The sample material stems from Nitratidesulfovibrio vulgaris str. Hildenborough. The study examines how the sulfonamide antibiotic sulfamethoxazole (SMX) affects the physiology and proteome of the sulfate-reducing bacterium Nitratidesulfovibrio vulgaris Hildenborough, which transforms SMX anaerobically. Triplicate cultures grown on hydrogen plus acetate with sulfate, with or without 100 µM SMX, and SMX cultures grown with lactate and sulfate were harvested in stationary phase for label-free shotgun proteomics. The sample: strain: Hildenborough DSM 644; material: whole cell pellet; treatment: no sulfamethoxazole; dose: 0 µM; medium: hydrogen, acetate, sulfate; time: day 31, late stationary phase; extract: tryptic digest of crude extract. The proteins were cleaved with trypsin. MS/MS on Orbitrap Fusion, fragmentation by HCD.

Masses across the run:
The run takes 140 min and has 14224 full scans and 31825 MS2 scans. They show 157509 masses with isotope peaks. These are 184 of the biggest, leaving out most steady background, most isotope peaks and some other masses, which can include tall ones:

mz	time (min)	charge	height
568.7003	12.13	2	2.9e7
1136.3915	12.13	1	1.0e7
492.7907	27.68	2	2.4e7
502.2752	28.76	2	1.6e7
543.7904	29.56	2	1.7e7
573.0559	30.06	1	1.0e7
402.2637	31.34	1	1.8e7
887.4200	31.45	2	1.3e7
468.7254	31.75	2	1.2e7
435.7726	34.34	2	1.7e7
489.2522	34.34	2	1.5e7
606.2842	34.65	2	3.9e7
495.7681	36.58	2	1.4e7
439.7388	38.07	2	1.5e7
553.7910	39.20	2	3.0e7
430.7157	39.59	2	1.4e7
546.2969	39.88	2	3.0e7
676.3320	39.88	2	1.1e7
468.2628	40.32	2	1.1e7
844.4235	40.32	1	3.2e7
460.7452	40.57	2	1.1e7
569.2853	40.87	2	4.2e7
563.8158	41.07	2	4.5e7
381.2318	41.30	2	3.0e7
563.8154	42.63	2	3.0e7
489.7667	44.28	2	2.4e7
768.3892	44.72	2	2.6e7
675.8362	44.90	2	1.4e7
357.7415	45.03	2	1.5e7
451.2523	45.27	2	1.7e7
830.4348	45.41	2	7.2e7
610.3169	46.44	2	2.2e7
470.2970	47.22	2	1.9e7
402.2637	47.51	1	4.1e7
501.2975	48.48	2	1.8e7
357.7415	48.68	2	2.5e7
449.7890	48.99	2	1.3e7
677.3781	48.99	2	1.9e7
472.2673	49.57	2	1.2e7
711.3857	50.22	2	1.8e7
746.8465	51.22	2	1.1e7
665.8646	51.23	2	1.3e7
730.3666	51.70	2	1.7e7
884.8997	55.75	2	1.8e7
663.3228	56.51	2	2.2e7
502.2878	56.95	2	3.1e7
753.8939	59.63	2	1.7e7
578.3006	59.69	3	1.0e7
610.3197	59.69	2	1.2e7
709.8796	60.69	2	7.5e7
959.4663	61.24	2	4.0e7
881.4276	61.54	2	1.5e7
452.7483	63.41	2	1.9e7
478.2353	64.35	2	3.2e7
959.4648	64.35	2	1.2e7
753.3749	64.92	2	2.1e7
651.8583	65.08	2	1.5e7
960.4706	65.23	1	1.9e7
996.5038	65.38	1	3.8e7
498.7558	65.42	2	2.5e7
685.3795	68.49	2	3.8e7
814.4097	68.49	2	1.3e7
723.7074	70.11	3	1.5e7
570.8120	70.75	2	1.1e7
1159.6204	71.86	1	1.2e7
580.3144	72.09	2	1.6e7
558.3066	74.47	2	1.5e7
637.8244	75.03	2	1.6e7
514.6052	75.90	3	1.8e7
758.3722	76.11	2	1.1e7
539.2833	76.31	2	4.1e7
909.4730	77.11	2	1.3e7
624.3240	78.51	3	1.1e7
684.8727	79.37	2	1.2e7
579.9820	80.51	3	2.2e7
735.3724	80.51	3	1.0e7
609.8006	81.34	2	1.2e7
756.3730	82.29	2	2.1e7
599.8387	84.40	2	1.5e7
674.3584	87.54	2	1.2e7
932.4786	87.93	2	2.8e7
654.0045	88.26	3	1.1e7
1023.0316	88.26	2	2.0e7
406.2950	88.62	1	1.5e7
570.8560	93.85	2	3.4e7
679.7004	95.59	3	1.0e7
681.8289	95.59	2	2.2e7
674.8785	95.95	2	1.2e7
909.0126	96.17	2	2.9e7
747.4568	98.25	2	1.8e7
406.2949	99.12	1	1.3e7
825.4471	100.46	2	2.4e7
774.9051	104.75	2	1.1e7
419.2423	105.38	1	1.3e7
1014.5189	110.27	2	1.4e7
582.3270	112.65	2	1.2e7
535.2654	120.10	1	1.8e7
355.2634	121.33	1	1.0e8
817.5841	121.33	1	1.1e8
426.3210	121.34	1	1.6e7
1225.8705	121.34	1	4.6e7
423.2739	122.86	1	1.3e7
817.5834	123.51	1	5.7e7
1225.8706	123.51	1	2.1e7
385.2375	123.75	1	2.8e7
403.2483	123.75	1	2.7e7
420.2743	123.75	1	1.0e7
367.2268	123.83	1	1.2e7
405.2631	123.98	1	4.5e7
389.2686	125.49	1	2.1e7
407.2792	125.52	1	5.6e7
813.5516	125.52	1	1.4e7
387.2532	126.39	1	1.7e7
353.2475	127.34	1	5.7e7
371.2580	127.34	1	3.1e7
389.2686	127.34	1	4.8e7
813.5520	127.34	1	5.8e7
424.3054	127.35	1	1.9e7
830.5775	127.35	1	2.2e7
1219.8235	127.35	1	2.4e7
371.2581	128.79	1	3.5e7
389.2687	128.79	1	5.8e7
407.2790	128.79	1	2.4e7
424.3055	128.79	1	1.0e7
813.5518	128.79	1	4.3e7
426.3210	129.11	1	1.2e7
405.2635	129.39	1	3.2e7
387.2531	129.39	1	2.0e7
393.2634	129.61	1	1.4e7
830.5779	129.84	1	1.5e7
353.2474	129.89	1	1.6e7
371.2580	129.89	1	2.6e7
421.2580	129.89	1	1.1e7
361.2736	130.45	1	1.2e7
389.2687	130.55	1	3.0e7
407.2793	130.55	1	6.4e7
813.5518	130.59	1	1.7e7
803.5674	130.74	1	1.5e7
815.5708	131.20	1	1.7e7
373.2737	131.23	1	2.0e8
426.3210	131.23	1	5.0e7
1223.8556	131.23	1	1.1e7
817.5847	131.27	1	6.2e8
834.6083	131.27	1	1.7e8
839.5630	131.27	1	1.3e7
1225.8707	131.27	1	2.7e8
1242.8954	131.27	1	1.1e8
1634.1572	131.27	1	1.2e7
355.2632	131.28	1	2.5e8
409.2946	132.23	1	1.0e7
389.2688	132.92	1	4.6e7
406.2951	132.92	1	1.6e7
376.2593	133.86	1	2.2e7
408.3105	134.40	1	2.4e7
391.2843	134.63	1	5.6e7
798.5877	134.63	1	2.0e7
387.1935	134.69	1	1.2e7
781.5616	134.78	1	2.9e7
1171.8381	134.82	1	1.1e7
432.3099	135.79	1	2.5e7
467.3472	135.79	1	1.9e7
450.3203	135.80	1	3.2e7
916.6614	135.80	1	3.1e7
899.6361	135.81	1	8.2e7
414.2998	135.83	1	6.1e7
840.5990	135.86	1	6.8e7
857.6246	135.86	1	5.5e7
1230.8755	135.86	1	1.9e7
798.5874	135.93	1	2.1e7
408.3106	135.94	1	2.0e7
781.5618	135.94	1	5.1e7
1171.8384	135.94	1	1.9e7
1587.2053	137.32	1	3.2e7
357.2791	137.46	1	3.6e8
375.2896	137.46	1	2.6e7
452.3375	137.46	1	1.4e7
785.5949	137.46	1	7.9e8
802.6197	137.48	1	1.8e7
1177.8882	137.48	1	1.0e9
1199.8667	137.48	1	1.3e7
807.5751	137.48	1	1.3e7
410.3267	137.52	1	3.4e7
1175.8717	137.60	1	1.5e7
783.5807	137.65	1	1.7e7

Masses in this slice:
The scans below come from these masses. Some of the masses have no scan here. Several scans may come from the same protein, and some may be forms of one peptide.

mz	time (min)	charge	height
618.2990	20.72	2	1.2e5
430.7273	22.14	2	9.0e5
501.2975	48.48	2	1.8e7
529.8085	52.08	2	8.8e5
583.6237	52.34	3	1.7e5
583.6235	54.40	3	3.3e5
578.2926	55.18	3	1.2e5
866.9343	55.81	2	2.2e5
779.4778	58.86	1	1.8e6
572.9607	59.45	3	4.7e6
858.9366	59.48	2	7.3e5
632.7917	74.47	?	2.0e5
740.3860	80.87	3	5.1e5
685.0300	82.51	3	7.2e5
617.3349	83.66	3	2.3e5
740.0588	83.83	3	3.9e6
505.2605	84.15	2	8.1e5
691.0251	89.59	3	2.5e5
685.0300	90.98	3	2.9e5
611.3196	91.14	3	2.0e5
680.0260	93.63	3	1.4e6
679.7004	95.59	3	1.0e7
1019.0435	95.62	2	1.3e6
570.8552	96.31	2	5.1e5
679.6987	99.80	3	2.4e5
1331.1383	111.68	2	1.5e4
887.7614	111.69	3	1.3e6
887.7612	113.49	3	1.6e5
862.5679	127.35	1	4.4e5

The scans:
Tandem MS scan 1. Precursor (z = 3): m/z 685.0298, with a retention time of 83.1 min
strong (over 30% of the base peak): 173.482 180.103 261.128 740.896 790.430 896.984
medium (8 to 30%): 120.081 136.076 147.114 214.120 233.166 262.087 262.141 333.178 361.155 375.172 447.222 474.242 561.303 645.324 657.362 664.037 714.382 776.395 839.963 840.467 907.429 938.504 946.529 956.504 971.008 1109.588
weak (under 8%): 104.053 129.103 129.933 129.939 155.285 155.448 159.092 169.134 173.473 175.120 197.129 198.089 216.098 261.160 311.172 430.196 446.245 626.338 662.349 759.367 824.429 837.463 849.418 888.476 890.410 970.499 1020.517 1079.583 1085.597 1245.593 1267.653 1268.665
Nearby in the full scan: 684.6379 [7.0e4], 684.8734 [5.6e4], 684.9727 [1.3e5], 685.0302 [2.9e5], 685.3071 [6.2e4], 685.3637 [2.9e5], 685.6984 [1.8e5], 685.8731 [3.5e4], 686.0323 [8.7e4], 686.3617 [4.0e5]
Top hit: IM(ox)NVVGRPVDELGPINADK (confidence 99%)
From: ATP synthase subunit beta (atpD, Q72E04)
Interpreted peaks:
mz,ion
147.114,y1+
262.141,y2+
333.178,y3+
447.222,y4+
657.362,y6+
714.382,y7+
956.504,y9+
1267.653,y12+
740.896,y14++
790.430,y15++
839.963,y16++
896.984,y17++
970.499,y18++
261.128,b2+
375.172,b3+
474.242,b4+
129.103,y1-H2O+
430.196,y4-NH3+
938.504,y9-H2O+
888.476,y17-NH3++
197.129,b2-CH4SO+
311.172,b3-CH4SO+
446.245,a4+
214.120,internal NV
262.087,internal M(ox)N
361.155,internal M(ox)NV
104.053,imm M
840.467,y16++ iso1
971.008,y18++ iso1
1268.665,y12+ iso1

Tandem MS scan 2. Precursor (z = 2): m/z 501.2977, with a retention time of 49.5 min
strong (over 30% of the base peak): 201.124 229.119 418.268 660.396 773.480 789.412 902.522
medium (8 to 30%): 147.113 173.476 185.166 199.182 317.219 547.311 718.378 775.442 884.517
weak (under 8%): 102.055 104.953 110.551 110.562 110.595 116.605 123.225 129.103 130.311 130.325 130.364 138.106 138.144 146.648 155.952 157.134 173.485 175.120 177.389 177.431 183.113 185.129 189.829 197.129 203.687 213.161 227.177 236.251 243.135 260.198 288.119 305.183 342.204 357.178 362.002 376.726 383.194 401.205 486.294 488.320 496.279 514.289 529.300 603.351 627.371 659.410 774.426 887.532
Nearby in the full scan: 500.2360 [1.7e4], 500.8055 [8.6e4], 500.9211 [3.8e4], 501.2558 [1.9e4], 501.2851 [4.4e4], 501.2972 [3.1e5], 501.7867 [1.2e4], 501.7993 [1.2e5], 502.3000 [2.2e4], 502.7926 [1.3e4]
Top hit: VELLETGIK (confidence 99%)
From: ATP synthase subunit beta (atpD, Q72E04)
Interpreted peaks:
mz,ion
147.113,y1+
260.198,y2+
317.219,y3+
418.268,y4+
547.311,y5+
660.396,y6+
773.480,y7+
902.522,y8+
229.119,b2+
342.204,b3+
129.103,y1-H2O+
529.300,y5-H2O+
884.517,y8-H2O+
201.124,a2+
199.182,internal LL-CO
227.177,internal LL
243.135,internal EL
288.119,internal ETG
401.205,internal LETG
102.055,imm E

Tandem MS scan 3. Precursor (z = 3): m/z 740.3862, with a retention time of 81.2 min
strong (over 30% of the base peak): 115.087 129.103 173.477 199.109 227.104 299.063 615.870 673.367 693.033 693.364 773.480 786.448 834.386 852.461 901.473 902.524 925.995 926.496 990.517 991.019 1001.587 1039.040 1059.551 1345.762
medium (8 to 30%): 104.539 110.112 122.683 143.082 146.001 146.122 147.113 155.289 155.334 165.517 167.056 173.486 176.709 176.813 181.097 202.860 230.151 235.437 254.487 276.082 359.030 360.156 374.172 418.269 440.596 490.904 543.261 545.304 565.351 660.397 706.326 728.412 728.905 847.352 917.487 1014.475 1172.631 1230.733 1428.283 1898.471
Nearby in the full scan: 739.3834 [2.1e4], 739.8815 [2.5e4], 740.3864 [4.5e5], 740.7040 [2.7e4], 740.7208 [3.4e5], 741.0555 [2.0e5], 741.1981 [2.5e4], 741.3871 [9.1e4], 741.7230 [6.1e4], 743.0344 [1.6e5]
Against scan 2, this peptide measures about 1217.56 Da heavier. The peaks in common include scan 2's y1+, y4+, y6+, y7+ and y8+.
Top hit: AAPEFTEQN(deam)TKVELLETGIK (confidence 98%)
From: ATP synthase subunit beta (atpD, Q72E04)
Interpreted peaks:
mz,ion
147.113,y1+
418.269,y4+
660.397,y6+
773.480,y7+
902.524,y8+
1001.587,y9+
565.351,y10++
1230.733,y11+
615.870,y11++
1345.762,y12+
852.461,y15++
925.995,y16++
990.517,y17++
1039.040,y18++
693.033,y18+++
143.082,b2+
129.103,y1-H2O+
728.412,y13-H2O++
728.905,y13-NH3++
917.487,y16-NH3++
115.087,a2+
374.172,internal PEF
693.364,y18+++ iso1
926.496,y16++ iso1
991.019,y17++ iso1

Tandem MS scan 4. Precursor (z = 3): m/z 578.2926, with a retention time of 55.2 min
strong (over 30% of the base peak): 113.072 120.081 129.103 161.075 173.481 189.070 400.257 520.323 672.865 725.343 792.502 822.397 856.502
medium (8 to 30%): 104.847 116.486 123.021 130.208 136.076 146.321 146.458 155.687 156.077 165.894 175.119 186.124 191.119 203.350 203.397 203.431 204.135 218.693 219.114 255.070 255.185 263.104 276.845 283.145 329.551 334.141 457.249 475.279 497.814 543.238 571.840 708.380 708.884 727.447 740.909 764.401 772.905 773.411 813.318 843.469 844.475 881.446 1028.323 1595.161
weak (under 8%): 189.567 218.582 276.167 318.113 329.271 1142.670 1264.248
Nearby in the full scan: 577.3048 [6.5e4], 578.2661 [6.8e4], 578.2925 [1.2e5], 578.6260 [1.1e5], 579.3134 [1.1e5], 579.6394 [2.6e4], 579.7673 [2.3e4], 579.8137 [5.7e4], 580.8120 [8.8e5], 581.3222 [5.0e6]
Top hit: GMEASDTGKPIM(ox)VPVGK (confidence 90%)
From: ATP synthase subunit beta (atpD, Q72E04)
Interpreted peaks:
mz,ion
204.135,y2+
400.257,y4+
856.502,y8+
1142.670,y11+
571.840,y11++
672.865,y13++
708.380,y14++
772.905,y15++
189.070,b2+
318.113,b3+
129.103,y1-H2O+
186.124,y2-H2O+
792.502,y8-CH4SO+
740.909,y15-CH4SO++
161.075,a2+
457.249,internal PIM(ox)V
708.884,y14++ iso1
773.411,y15++ iso1

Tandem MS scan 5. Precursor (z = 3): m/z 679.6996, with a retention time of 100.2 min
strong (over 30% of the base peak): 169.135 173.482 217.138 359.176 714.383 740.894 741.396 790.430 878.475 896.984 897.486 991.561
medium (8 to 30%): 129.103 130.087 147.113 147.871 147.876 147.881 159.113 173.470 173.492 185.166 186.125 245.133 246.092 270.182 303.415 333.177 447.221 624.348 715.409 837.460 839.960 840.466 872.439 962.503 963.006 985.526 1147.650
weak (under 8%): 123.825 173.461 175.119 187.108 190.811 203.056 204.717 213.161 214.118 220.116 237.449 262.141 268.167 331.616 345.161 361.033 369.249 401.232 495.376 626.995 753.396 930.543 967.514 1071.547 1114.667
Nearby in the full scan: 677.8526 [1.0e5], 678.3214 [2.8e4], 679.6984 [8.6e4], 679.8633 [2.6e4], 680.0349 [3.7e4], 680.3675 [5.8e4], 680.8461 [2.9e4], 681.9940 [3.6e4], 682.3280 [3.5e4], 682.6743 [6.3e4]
Relative to scan 1, the neutral mass is about 15.99 Da lighter. The peaks in common include scan 1's y2+, y3+, y4+, y7+, y14++, y15++, y16++ and y17++. Shifted by that mass, divided by the ion's charge: that scan's b2+ to 245.133, b3+ to 359.176, y18++ to 962.503.
Top hit: IMNVVGRPVDELGPINADK (confidence 99%)
From: ATP synthase subunit beta (atpD, Q72E04)
Interpreted peaks:
mz,ion
147.113,y1+
262.141,y2+
333.177,y3+
447.221,y4+
714.383,y7+
1071.547,y10+
740.894,y14++
790.430,y15++
839.960,y16++
896.984,y17++
962.503,y18++
245.133,b2+
359.176,b3+
129.103,y1-H2O+
130.087,y1-NH3+
217.138,a2+
268.167,internal LGP
345.161,internal MNV
741.396,y14++ iso1
840.466,y16++ iso1
897.486,y17++ iso1
963.006,y18++ iso1

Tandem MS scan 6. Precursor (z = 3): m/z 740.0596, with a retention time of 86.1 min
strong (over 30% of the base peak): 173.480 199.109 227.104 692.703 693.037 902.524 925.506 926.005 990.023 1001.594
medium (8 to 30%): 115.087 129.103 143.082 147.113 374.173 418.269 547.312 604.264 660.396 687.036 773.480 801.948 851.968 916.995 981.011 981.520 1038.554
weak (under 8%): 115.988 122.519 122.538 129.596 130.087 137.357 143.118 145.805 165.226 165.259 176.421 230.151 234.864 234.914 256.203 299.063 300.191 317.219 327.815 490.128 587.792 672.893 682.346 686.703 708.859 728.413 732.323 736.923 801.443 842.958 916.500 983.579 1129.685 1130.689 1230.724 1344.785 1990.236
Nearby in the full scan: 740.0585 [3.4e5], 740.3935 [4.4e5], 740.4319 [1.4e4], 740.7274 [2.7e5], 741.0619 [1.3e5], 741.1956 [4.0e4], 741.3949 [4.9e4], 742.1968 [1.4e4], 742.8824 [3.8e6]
Against scan 3, this peptide measures about 0.98 Da lighter. Shared peaks include that scan's b2+, y1+, y4+, y6+, y7+, y8+, y9+ and y11+. Shifted by that mass, divided by the ion's charge: that scan's y12+ to 1344.785, y15++ to 851.968, y16++ to 925.506, y17++ to 990.023, y18++ to 1038.554.
Top hit: AAPEFTEQNTKVELLETGIK (confidence 99%)
From: ATP synthase subunit beta (atpD, Q72E04)
Interpreted peaks:
mz,ion
147.113,y1+
317.219,y3+
418.269,y4+
547.312,y5+
660.396,y6+
773.480,y7+
902.524,y8+
1001.594,y9+
1129.685,y10+
1230.724,y11+
1344.785,y12+
672.893,y12++
736.923,y13++
801.443,y14++
851.968,y15++
925.506,y16++
990.023,y17++
1038.554,y18++
692.703,y18+++
143.082,b2+
129.103,y1-H2O+
130.087,y1-NH3+
300.191,y3-NH3+
983.579,y9-H2O+
728.413,y13-NH3++
842.958,y15-H2O++
916.500,y16-H2O++
916.995,y16-NH3++
981.011,y17-H2O++
981.520,y17-NH3++
115.087,a2+
199.109,internal PE-CO
227.104,internal PE
230.151,internal TK
374.173,internal PEF
604.264,internal PEFTE
732.323,internal PEFTEQ
693.037,y18+++ iso1
926.005,y16++ iso1
1130.689,y10+ iso1

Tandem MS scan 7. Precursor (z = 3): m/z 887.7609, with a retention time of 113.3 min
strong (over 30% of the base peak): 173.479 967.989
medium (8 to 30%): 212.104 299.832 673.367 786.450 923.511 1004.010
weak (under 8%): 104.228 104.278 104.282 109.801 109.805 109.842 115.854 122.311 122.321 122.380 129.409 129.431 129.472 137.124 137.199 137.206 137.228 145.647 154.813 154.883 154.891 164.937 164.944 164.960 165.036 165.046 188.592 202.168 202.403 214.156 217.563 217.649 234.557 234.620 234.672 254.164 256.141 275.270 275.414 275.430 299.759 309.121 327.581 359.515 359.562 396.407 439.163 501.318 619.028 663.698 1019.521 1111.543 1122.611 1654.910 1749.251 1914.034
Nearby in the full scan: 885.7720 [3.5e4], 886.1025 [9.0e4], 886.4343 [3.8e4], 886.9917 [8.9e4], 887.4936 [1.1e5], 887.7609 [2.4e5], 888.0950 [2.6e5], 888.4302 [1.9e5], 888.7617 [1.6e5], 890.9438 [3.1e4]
Top hit: NPNNTDAPDLVC(cam)EVAQHLGDNIVR (confidence 90%)
From: ATP synthase subunit beta (atpD, Q72E04)
Interpreted peaks:
mz,ion
501.318,y4+
673.367,y6+
786.450,y7+
923.511,y8+
1122.611,y10+
967.989,y17++
1111.543,y20++
212.104,b2+
309.121,b3-NH3+

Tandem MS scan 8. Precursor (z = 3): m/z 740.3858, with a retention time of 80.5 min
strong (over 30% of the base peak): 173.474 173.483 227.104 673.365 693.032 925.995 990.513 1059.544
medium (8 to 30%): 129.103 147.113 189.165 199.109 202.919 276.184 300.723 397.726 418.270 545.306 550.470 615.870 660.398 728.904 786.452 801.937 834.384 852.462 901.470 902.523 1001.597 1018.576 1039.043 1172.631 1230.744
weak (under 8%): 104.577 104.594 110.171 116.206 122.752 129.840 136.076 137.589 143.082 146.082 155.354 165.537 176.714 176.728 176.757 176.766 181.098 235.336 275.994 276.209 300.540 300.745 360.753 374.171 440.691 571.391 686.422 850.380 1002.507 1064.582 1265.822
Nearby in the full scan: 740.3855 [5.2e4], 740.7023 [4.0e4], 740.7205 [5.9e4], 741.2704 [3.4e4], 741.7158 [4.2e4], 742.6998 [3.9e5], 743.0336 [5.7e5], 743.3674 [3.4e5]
The same precursor as scan 3. Recurring here: that scan's y9+, y11+, y11++, y15++, y16++, y17++, y18++ and y18+++.
Top hit: AAPEFTEQN(deam)TKVELLETGIK (confidence 80%); else AAPEFTEQ(deam)NTKVELLETGIK (confidence 15%)
From: ATP synthase subunit beta (atpD, Q72E04)
Interpreted peaks, taking the likeliest candidate:
mz,ion
147.113,y1+
418.270,y4+
660.398,y6+
902.523,y8+
1001.597,y9+
1230.744,y11+
615.870,y11++
801.937,y14++
852.462,y15++
925.995,y16++
990.513,y17++
1039.043,y18++
693.032,y18+++
143.082,b2+
129.103,y1-H2O+
728.904,y13-NH3++
374.171,internal PEF

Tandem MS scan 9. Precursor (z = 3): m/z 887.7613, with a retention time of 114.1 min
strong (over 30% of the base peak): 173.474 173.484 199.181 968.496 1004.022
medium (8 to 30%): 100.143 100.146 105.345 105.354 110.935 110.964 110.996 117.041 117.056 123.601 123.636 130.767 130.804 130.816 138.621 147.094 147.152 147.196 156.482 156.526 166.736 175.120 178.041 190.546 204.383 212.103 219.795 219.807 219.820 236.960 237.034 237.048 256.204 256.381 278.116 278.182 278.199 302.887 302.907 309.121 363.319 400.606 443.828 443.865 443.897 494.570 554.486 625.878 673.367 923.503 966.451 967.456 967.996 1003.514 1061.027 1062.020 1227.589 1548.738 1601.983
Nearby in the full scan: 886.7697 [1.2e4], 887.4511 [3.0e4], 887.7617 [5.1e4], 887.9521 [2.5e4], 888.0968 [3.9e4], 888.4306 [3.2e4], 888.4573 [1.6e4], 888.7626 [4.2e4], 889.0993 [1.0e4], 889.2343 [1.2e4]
Same precursor as scan 7. Recurring here: scan 7's b2+, y6+, y8+ and y17++.
Top hit: NPNNTDAPDLVC(cam)EVAQHLGDNIVR (confidence 90%)
From: ATP synthase subunit beta (atpD, Q72E04)
Interpreted peaks:
mz,ion
175.120,y1+
673.367,y6+
923.503,y8+
967.996,y17++
1003.514,y18++
1061.027,y19++
212.103,b2+
309.121,b3-NH3+
968.496,y17++ iso1

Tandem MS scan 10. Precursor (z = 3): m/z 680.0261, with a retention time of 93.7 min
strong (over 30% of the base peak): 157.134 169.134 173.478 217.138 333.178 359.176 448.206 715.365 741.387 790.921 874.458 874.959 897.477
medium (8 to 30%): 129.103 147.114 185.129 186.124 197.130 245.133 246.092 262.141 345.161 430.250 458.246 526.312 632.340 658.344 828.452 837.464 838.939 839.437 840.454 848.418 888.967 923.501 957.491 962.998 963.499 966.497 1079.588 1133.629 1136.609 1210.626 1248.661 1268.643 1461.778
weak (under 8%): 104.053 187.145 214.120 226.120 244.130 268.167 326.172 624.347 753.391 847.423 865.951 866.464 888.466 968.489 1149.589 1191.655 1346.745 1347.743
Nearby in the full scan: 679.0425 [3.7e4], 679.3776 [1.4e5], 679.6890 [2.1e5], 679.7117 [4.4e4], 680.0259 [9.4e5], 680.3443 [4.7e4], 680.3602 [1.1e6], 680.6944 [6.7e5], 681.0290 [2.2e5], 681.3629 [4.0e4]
Against scan 5, the neutral mass is about 0.98 Da heavier. Recurring here: that scan's b2+, b3+, y1+, y2+ and y3+. Moved by the same mass, divided by the ion's charge: that scan's y4+ to 448.206, y7+ to 715.365, y14++ to 741.387, y15++ to 790.921, y16++ to 840.454.
Top hit: IMNVVGRPVDELGPIN(deam)ADK (confidence 99%)
From: ATP synthase subunit beta (atpD, Q72E04)
Interpreted peaks:
mz,ion
147.114,y1+
262.141,y2+
333.178,y3+
448.206,y4+
658.344,y6+
715.365,y7+
828.452,y8+
957.491,y9+
1268.643,y12+
741.387,y14++
790.921,y15++
840.454,y16++
897.477,y17++
962.998,y18++
245.133,b2+
359.176,b3+
458.246,b4+
1210.626,b11+
888.967,b17++
129.103,y1-H2O+
244.130,y2-H2O+
888.466,y17-H2O++
217.138,a2+
430.250,a4+
169.134,internal PV-CO
186.124,internal NV-CO
197.130,internal PV
214.120,internal NV
246.092,internal MN
268.167,internal LGP
326.172,internal PIN(deam)
345.161,internal MNV
104.053,imm M
963.499,y18++ iso1

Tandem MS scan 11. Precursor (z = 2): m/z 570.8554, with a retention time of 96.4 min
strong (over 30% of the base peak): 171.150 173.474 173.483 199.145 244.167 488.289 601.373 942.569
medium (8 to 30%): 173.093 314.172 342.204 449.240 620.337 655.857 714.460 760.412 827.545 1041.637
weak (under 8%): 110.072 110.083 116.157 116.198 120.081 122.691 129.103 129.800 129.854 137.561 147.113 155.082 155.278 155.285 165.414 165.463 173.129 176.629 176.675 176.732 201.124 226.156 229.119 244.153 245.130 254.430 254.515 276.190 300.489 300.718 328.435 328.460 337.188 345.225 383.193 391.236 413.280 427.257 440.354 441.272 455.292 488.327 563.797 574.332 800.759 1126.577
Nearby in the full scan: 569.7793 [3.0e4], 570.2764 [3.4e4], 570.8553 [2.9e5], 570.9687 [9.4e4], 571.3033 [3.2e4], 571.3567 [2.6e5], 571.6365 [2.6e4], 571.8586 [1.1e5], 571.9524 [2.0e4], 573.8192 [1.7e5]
Top hit: VVDLLIPFPK (confidence 99%)
From: ATP synthase subunit beta (atpD, Q72E04)
Interpreted peaks:
mz,ion
147.113,y1+
244.167,y2+
391.236,y3+
488.289,y4+
601.373,y5+
714.460,y6+
827.545,y7+
942.569,y8+
1041.637,y9+
199.145,b2+
314.172,b3+
427.257,b4+
129.103,y1-H2O+
226.156,y2-H2O+
171.150,a2+
201.124,internal DL-CO
229.119,internal DL
245.130,internal PF
342.204,internal DLL
441.272,internal VDLL
455.292,internal DLLI
120.081,imm F

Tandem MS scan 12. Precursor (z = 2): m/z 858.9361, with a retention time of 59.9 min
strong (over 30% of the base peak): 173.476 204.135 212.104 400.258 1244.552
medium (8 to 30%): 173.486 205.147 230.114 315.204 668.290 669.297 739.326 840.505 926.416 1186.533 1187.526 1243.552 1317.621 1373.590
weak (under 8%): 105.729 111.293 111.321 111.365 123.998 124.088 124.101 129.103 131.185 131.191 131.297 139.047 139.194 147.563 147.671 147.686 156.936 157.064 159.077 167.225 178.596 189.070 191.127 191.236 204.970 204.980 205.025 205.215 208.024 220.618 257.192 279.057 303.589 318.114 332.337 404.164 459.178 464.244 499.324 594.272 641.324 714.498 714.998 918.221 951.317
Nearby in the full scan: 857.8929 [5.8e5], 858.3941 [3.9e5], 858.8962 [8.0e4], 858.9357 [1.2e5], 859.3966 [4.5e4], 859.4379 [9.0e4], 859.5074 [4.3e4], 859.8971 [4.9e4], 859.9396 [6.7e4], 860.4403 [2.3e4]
Against scan 4, the neutral mass is about 16.00 Da lighter. Recurring here: scan 4's b2+, b3+, y2+ and y4+. Shifted by that mass: scan 4's y8+ to 840.505.
Top hit: GMEASDTGKPIMVPVGK (confidence 90%)
From: ATP synthase subunit beta (atpD, Q72E04)
Interpreted peaks:
mz,ion
204.135,y2+
400.258,y4+
499.324,y5+
840.505,y8+
189.070,b2+
318.114,b3+
1317.621,b13+
129.103,y1-H2O+

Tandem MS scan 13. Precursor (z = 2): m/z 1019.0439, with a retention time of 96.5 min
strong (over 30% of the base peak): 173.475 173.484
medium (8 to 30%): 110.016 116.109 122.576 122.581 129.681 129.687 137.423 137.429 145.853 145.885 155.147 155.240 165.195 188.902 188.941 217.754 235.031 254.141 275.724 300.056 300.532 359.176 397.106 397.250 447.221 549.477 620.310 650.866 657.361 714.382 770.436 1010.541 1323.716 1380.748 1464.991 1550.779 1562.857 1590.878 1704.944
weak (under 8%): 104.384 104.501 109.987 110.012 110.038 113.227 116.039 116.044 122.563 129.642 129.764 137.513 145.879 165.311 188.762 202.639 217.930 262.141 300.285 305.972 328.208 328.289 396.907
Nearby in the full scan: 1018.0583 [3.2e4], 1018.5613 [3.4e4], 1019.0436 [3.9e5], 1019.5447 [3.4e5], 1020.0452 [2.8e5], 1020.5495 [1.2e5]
The same neutral mass as scan 5, in a different charge state, but 4 min earlier. Shared peaks include that scan's b3+, y2+, y4+ and y7+.
Top hit: IMNVVGRPVDELGPINADK (confidence 90%)
From: ATP synthase subunit beta (atpD, Q72E04)
Interpreted peaks:
mz,ion
262.141,y2+
447.221,y4+
657.361,y6+
714.382,y7+
359.176,b3+
770.436,b7+
1323.716,b12+
1380.748,b13+
1590.878,b15+
1010.541,prec-NH3++

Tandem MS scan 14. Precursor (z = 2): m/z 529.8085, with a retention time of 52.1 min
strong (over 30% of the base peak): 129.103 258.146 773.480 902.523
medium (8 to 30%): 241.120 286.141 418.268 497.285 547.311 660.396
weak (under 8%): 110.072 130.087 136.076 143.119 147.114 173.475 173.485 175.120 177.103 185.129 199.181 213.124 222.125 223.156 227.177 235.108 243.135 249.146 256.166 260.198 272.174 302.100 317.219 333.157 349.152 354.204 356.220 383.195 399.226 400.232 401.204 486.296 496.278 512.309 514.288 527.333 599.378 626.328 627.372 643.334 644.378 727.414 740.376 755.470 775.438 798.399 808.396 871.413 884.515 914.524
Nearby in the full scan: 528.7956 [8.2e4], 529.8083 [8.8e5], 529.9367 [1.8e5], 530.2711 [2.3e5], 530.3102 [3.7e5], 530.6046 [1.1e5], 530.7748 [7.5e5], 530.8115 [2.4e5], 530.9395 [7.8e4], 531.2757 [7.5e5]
Compared with scan 2, this peptide measures about 57.02 Da heavier. Recurring here: scan 2's y1+, y2+, y3+, y4+, y5+, y6+, y7+ and y8+. Shifted by that mass: that scan's b2+ to 286.141, b3+ to 399.226.
Top hit: (cam)-VELLETGIK (confidence 80%); else anything else (confidence 20%)
From: ATP synthase subunit beta (atpD, Q72E04), if the peptide is right
Interpreted peaks:
mz,ion
147.114,y1+
260.198,y2+
317.219,y3+
418.268,y4+
547.311,y5+
660.396,y6+
773.480,y7+
902.523,y8+
286.141,b2+
399.226,b3+
512.309,b4+
130.087,y1-NH3+
755.470,y7-H2O+
884.515,y8-H2O+
129.103,a1+
258.146,a2+
199.181,internal LL-CO
227.177,internal LL
243.135,internal EL
356.220,internal ELL
401.204,internal LETG

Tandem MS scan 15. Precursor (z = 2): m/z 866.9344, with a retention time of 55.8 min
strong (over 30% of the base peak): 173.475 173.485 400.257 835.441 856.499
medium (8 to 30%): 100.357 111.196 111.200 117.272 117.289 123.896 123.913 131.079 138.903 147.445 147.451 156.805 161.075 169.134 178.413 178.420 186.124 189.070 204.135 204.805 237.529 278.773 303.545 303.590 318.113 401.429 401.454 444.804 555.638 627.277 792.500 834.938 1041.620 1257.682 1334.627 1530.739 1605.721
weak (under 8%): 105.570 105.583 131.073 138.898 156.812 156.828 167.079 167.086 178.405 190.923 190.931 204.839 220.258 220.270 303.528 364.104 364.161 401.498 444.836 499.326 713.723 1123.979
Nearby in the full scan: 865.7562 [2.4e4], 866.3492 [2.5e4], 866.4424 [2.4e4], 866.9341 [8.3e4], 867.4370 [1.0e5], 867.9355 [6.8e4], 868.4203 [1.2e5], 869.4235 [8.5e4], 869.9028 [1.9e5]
Same neutral mass as scan 4, in a different charge state. The peaks in common include scan 4's b2+, b3+, y2+, y4+ and y8+.
Top hit: GMEASDTGKPIM(ox)VPVGK (confidence 99%)
From: ATP synthase subunit beta (atpD, Q72E04)
Interpreted peaks:
mz,ion
204.135,y2+
400.257,y4+
499.326,y5+
856.499,y8+
1041.620,y10+
1257.682,y12+
189.070,b2+
318.113,b3+
186.124,y2-H2O+
792.500,y8-CH4SO+
161.075,a2+
834.938,prec-CH4SO++
835.441,prec-CH4SO++ iso1

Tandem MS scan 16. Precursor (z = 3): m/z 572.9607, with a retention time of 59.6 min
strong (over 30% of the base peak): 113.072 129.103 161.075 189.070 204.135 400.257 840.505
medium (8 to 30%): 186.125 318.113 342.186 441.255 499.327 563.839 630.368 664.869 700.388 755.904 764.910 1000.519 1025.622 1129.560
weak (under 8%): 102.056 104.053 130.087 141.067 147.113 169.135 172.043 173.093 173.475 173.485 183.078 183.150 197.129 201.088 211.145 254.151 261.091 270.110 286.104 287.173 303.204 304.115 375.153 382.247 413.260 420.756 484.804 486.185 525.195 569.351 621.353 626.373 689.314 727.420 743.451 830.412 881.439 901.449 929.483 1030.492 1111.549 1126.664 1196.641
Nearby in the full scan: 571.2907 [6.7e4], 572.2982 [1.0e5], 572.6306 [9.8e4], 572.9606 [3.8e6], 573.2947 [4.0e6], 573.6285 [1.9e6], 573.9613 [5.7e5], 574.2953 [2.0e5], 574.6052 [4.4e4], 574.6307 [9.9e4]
The same neutral mass as scan 12, in a different charge state and at about the same time. Shared peaks include scan 12's b2+, b3+, y2+, y4+, y5+ and y8+.
Top hit: GMEASDTGKPIMVPVGK (confidence 99%)
From: ATP synthase subunit beta (atpD, Q72E04)
Interpreted peaks:
mz,ion
147.113,y1+
204.135,y2+
303.204,y3+
400.257,y4+
499.327,y5+
630.368,y6+
743.451,y7+
840.505,y8+
420.756,y8++
484.804,y9++
1025.622,y10+
1126.664,y11+
563.839,y11++
621.353,y12++
664.869,y13++
700.388,y14++
764.910,y15++
189.070,b2+
318.113,b3+
129.103,y1-H2O+
130.087,y1-NH3+
186.125,y2-H2O+
382.247,y4-H2O+
755.904,y15-H2O++
161.075,a2+
169.135,internal VP-CO
173.093,internal EA-CO
183.078,internal EA-H2O
183.150,internal PI-CO
197.129,internal VP
201.088,internal EA
211.145,internal PI
254.151,internal PVG
261.091,internal ME
286.104,internal SDT-H2O
287.173,internal TGK
304.115,internal SDT
342.186,internal PIM
375.153,internal ASDT
441.255,internal PIMV
102.056,imm E
104.053,imm M

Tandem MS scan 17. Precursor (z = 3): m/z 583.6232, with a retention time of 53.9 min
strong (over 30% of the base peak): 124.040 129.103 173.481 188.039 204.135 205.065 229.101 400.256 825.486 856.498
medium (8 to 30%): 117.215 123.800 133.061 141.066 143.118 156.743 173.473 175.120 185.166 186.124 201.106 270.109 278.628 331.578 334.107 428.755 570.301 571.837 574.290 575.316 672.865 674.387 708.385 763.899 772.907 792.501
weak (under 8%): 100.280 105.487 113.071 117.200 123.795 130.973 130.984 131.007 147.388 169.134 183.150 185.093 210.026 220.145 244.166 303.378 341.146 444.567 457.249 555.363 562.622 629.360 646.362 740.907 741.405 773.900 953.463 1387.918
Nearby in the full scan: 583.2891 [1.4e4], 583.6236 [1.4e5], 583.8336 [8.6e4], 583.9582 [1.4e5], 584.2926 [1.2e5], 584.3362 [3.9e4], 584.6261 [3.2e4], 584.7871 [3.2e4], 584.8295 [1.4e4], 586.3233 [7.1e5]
Compared with scan 4, this peptide measures about 15.99 Da heavier. Shared peaks include that scan's y2+, y4+, y8+, y11++, y13++, y14++ and y15++. Shifted by that mass: scan 4's b2+ to 205.065, b3+ to 334.107.
Top hit: GM(ox)EASDTGKPIM(ox)VPVGK (confidence 99%)
From: ATP synthase subunit beta (atpD, Q72E04)
Interpreted peaks:
mz,ion
204.135,y2+
400.256,y4+
646.362,y6+
856.498,y8+
428.755,y8++
571.837,y11++
672.865,y13++
708.385,y14++
772.907,y15++
205.065,b2+
334.107,b3+
129.103,y1-H2O+
186.124,y2-H2O+
792.501,y8-CH4SO+
740.907,y15-CH4SO++
763.899,y15-H2O++
141.066,b2-CH4SO+
270.109,b3-CH4SO+
341.146,b4-CH4SO+
457.249,internal PIM(ox)V
741.405,y15-CH4SO++ iso1

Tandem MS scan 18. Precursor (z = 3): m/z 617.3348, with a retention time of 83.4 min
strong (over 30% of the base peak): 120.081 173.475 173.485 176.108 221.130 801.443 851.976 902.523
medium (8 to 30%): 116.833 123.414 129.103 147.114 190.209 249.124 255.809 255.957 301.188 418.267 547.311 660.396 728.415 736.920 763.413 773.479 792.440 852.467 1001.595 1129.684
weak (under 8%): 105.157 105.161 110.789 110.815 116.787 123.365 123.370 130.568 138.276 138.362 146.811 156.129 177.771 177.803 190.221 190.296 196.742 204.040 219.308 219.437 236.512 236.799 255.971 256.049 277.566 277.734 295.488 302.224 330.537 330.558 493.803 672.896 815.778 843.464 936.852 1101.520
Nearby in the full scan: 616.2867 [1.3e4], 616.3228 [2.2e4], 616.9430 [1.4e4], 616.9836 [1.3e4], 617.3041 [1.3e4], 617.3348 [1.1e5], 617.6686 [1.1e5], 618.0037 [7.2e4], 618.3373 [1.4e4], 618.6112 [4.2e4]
Compared with scan 6, this peptide measures about 368.17 Da lighter. Shared peaks include that scan's y7+, y8+, y9+, y10+, y12++, y13++, y14++ and y15++.
Top hit: FTEQNTKVELLETGIK (confidence 99%)
From: ATP synthase subunit beta (atpD, Q72E04)
Interpreted peaks:
mz,ion
147.114,y1+
418.267,y4+
547.311,y5+
660.396,y6+
773.479,y7+
902.523,y8+
1001.595,y9+
1129.684,y10+
672.896,y12++
736.920,y13++
801.443,y14++
851.976,y15++
249.124,b2+
129.103,y1-H2O+
728.415,y13-NH3++
792.440,y14-H2O++
221.130,a2+
120.081,imm F

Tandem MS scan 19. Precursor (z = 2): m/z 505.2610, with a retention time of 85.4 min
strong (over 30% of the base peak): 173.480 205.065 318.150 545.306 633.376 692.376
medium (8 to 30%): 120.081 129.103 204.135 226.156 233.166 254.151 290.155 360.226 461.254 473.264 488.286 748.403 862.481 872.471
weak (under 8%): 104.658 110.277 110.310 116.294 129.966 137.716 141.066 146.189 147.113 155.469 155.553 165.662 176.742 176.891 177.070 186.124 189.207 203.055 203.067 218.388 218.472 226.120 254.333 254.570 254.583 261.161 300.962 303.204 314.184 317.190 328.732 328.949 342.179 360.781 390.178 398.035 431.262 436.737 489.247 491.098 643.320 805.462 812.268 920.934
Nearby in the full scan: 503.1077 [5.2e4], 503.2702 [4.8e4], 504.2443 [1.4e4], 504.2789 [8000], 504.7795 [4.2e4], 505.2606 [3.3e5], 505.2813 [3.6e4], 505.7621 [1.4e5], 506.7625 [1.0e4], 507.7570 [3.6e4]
Top hit: M(ox)GLFGGAGVGK (confidence 99%)
From: ATP synthase subunit beta (atpD, Q72E04)
Interpreted peaks:
mz,ion
147.113,y1+
204.135,y2+
303.204,y3+
360.226,y4+
431.262,y5+
488.286,y6+
545.306,y7+
692.376,y8+
805.462,y9+
862.481,y10+
205.065,b2+
318.150,b3+
129.103,y1-H2O+
186.124,y2-H2O+
141.066,b2-CH4SO+
254.151,b3-CH4SO+
643.320,b8-CH4SO+
177.070,a2+
290.155,a3+
473.264,prec-CH4SO++
233.166,internal LF-CO
261.161,internal LF
120.081,imm F

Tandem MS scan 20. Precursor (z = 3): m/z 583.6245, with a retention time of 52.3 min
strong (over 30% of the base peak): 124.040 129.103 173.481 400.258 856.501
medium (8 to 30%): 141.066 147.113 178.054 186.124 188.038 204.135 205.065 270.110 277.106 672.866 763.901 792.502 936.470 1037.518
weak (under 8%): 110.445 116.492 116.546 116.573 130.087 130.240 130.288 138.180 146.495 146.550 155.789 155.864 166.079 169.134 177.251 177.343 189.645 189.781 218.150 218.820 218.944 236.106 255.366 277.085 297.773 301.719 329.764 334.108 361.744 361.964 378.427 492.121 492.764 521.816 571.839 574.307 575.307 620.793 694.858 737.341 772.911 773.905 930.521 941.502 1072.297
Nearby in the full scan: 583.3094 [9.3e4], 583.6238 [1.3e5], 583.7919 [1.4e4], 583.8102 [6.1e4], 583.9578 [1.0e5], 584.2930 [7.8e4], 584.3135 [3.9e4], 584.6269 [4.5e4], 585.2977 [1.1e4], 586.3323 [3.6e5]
Same precursor as scan 17, but 2 min earlier. Recurring here: scan 17's b2+, b3+, y2+, y4+, y8+, y11++, y13++ and y15++.
Top hit: GM(ox)EASDTGKPIM(ox)VPVGK (confidence 99%)
From: ATP synthase subunit beta (atpD, Q72E04)
Interpreted peaks:
mz,ion
147.113,y1+
204.135,y2+
400.258,y4+
856.501,y8+
571.839,y11++
672.866,y13++
772.911,y15++
205.065,b2+
334.108,b3+
129.103,y1-H2O+
130.087,y1-NH3+
186.124,y2-H2O+
792.502,y8-CH4SO+
763.901,y15-H2O++
141.066,b2-CH4SO+
270.110,b3-CH4SO+

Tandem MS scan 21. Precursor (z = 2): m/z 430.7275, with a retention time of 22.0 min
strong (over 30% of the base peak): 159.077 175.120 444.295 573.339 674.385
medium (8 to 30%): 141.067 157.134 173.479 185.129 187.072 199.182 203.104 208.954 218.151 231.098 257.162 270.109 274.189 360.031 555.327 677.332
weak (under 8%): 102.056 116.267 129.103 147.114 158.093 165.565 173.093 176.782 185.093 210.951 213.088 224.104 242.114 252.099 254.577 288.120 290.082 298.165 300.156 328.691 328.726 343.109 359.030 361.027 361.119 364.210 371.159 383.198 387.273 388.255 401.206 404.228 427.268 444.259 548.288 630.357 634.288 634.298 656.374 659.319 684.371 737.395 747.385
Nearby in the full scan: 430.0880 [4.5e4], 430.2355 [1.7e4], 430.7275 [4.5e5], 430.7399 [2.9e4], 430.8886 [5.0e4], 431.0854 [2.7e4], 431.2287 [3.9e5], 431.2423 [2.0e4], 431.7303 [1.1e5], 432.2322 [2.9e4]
Top hit: DATEGLVR (confidence 99%)
From: ATP synthase subunit beta (atpD, Q72E04)
Interpreted peaks:
mz,ion
175.120,y1+
274.189,y2+
387.273,y3+
444.295,y4+
573.339,y5+
674.385,y6+
187.072,b2+
288.120,b3+
158.093,y1-NH3+
257.162,y2-NH3+
427.268,y4-NH3+
555.327,y5-H2O+
656.374,y6-H2O+
328.691,y6-H2O++
364.210,y7-H2O++
270.109,b3-H2O+
159.077,a2+
173.093,internal AT
203.104,internal TE-CO
213.088,internal TE-H2O
231.098,internal TE
300.156,internal EGL
401.206,internal TEGL
102.056,imm E

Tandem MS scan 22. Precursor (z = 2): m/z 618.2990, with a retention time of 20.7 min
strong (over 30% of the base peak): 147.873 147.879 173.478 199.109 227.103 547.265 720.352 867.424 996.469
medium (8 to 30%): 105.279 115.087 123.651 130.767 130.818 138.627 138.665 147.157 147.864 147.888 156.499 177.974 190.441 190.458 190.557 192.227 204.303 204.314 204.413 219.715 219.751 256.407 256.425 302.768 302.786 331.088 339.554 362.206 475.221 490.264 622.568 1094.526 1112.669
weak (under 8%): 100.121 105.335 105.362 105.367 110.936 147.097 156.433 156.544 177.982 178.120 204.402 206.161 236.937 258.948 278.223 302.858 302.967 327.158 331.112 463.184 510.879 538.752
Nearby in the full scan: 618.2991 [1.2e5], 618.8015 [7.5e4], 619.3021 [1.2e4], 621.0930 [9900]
Top hit: AAPEFTEQNTK (confidence 99%)
From: ATP synthase subunit beta (atpD, Q72E04)
Interpreted peaks:
mz,ion
362.206,y3+
490.264,y4+
720.352,y6+
867.424,y7+
996.469,y8+
547.265,y9++
538.752,y9-NH3++
115.087,a2+
475.221,internal PEFT

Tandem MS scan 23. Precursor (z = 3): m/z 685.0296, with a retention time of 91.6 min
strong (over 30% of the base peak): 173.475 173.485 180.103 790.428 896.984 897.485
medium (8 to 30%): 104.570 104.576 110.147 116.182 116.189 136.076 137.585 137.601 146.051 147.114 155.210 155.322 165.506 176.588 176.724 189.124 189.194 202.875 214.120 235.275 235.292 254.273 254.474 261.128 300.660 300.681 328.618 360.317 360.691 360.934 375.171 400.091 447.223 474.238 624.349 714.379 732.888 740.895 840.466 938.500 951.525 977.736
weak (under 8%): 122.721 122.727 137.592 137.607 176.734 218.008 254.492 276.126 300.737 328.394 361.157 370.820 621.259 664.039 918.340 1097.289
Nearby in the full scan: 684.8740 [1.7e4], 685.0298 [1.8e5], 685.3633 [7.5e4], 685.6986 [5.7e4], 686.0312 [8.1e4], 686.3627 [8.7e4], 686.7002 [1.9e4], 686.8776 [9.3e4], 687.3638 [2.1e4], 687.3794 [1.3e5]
The same precursor as scan 1, but 8 min later. Recurring here: scan 1's b3+, b4+, y1+, y4+, y7+, y14++, y15++ and y17++.
Top hit: IM(ox)NVVGRPVDELGPINADK (confidence 90%)
From: ATP synthase subunit beta (atpD, Q72E04)
Interpreted peaks:
mz,ion
147.114,y1+
447.223,y4+
714.379,y7+
740.895,y14++
790.428,y15++
896.984,y17++
261.128,b2+
375.171,b3+
474.238,b4+
938.500,y9-H2O+
361.157,internal M(ox)NV
897.485,y17++ iso1

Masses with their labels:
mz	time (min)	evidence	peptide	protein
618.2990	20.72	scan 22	AAPEFTEQNTK	atpD
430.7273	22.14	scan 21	DATEGLVR	atpD
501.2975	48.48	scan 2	VELLETGIK	atpD
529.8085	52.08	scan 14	(cam)-VELLETGIK (uncertain)	atpD, if the peptide is right
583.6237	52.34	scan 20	GM(ox)EASDTGKPIM(ox)VPVGK	atpD
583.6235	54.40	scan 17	GM(ox)EASDTGKPIM(ox)VPVGK	atpD
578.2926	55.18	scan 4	GMEASDTGKPIM(ox)VPVGK	atpD
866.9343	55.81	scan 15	GMEASDTGKPIM(ox)VPVGK	atpD
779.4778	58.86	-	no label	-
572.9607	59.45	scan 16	GMEASDTGKPIMVPVGK	atpD
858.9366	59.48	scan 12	GMEASDTGKPIMVPVGK	atpD
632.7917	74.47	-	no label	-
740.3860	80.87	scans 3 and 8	AAPEFTEQN(deam)TKVELLETGIK	atpD
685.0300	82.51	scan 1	IM(ox)NVVGRPVDELGPINADK	atpD
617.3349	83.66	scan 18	FTEQNTKVELLETGIK	atpD
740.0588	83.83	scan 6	AAPEFTEQNTKVELLETGIK	atpD
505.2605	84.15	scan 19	M(ox)GLFGGAGVGK	atpD
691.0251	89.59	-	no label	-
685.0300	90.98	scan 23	IM(ox)NVVGRPVDELGPINADK	atpD
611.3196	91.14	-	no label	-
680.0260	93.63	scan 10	IMNVVGRPVDELGPIN(deam)ADK	atpD
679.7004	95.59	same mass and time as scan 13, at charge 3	IMNVVGRPVDELGPINADK	atpD
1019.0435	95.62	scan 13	IMNVVGRPVDELGPINADK	atpD
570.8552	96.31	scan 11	VVDLLIPFPK	atpD
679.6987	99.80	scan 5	IMNVVGRPVDELGPINADK	atpD
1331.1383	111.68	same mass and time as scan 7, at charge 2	NPNNTDAPDLVC(cam)EVAQHLGDNIVR	atpD
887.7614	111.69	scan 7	NPNNTDAPDLVC(cam)EVAQHLGDNIVR	atpD
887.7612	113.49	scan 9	NPNNTDAPDLVC(cam)EVAQHLGDNIVR	atpD
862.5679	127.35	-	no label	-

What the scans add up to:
- Scans 1, 2, 3, 4, 5, 6, 7, 8, 9, 10, 11, 12, 13, 15, 16, 17, 18, 19, 20, 21, 22 and 23: 10 peptides of ATP synthase subunit beta (atpD, Q72E04). These scans cover residues 36-59, 64-88, 94-112, 119-148 and 152-162 of its 470 residues. Scan 14 may belong here too.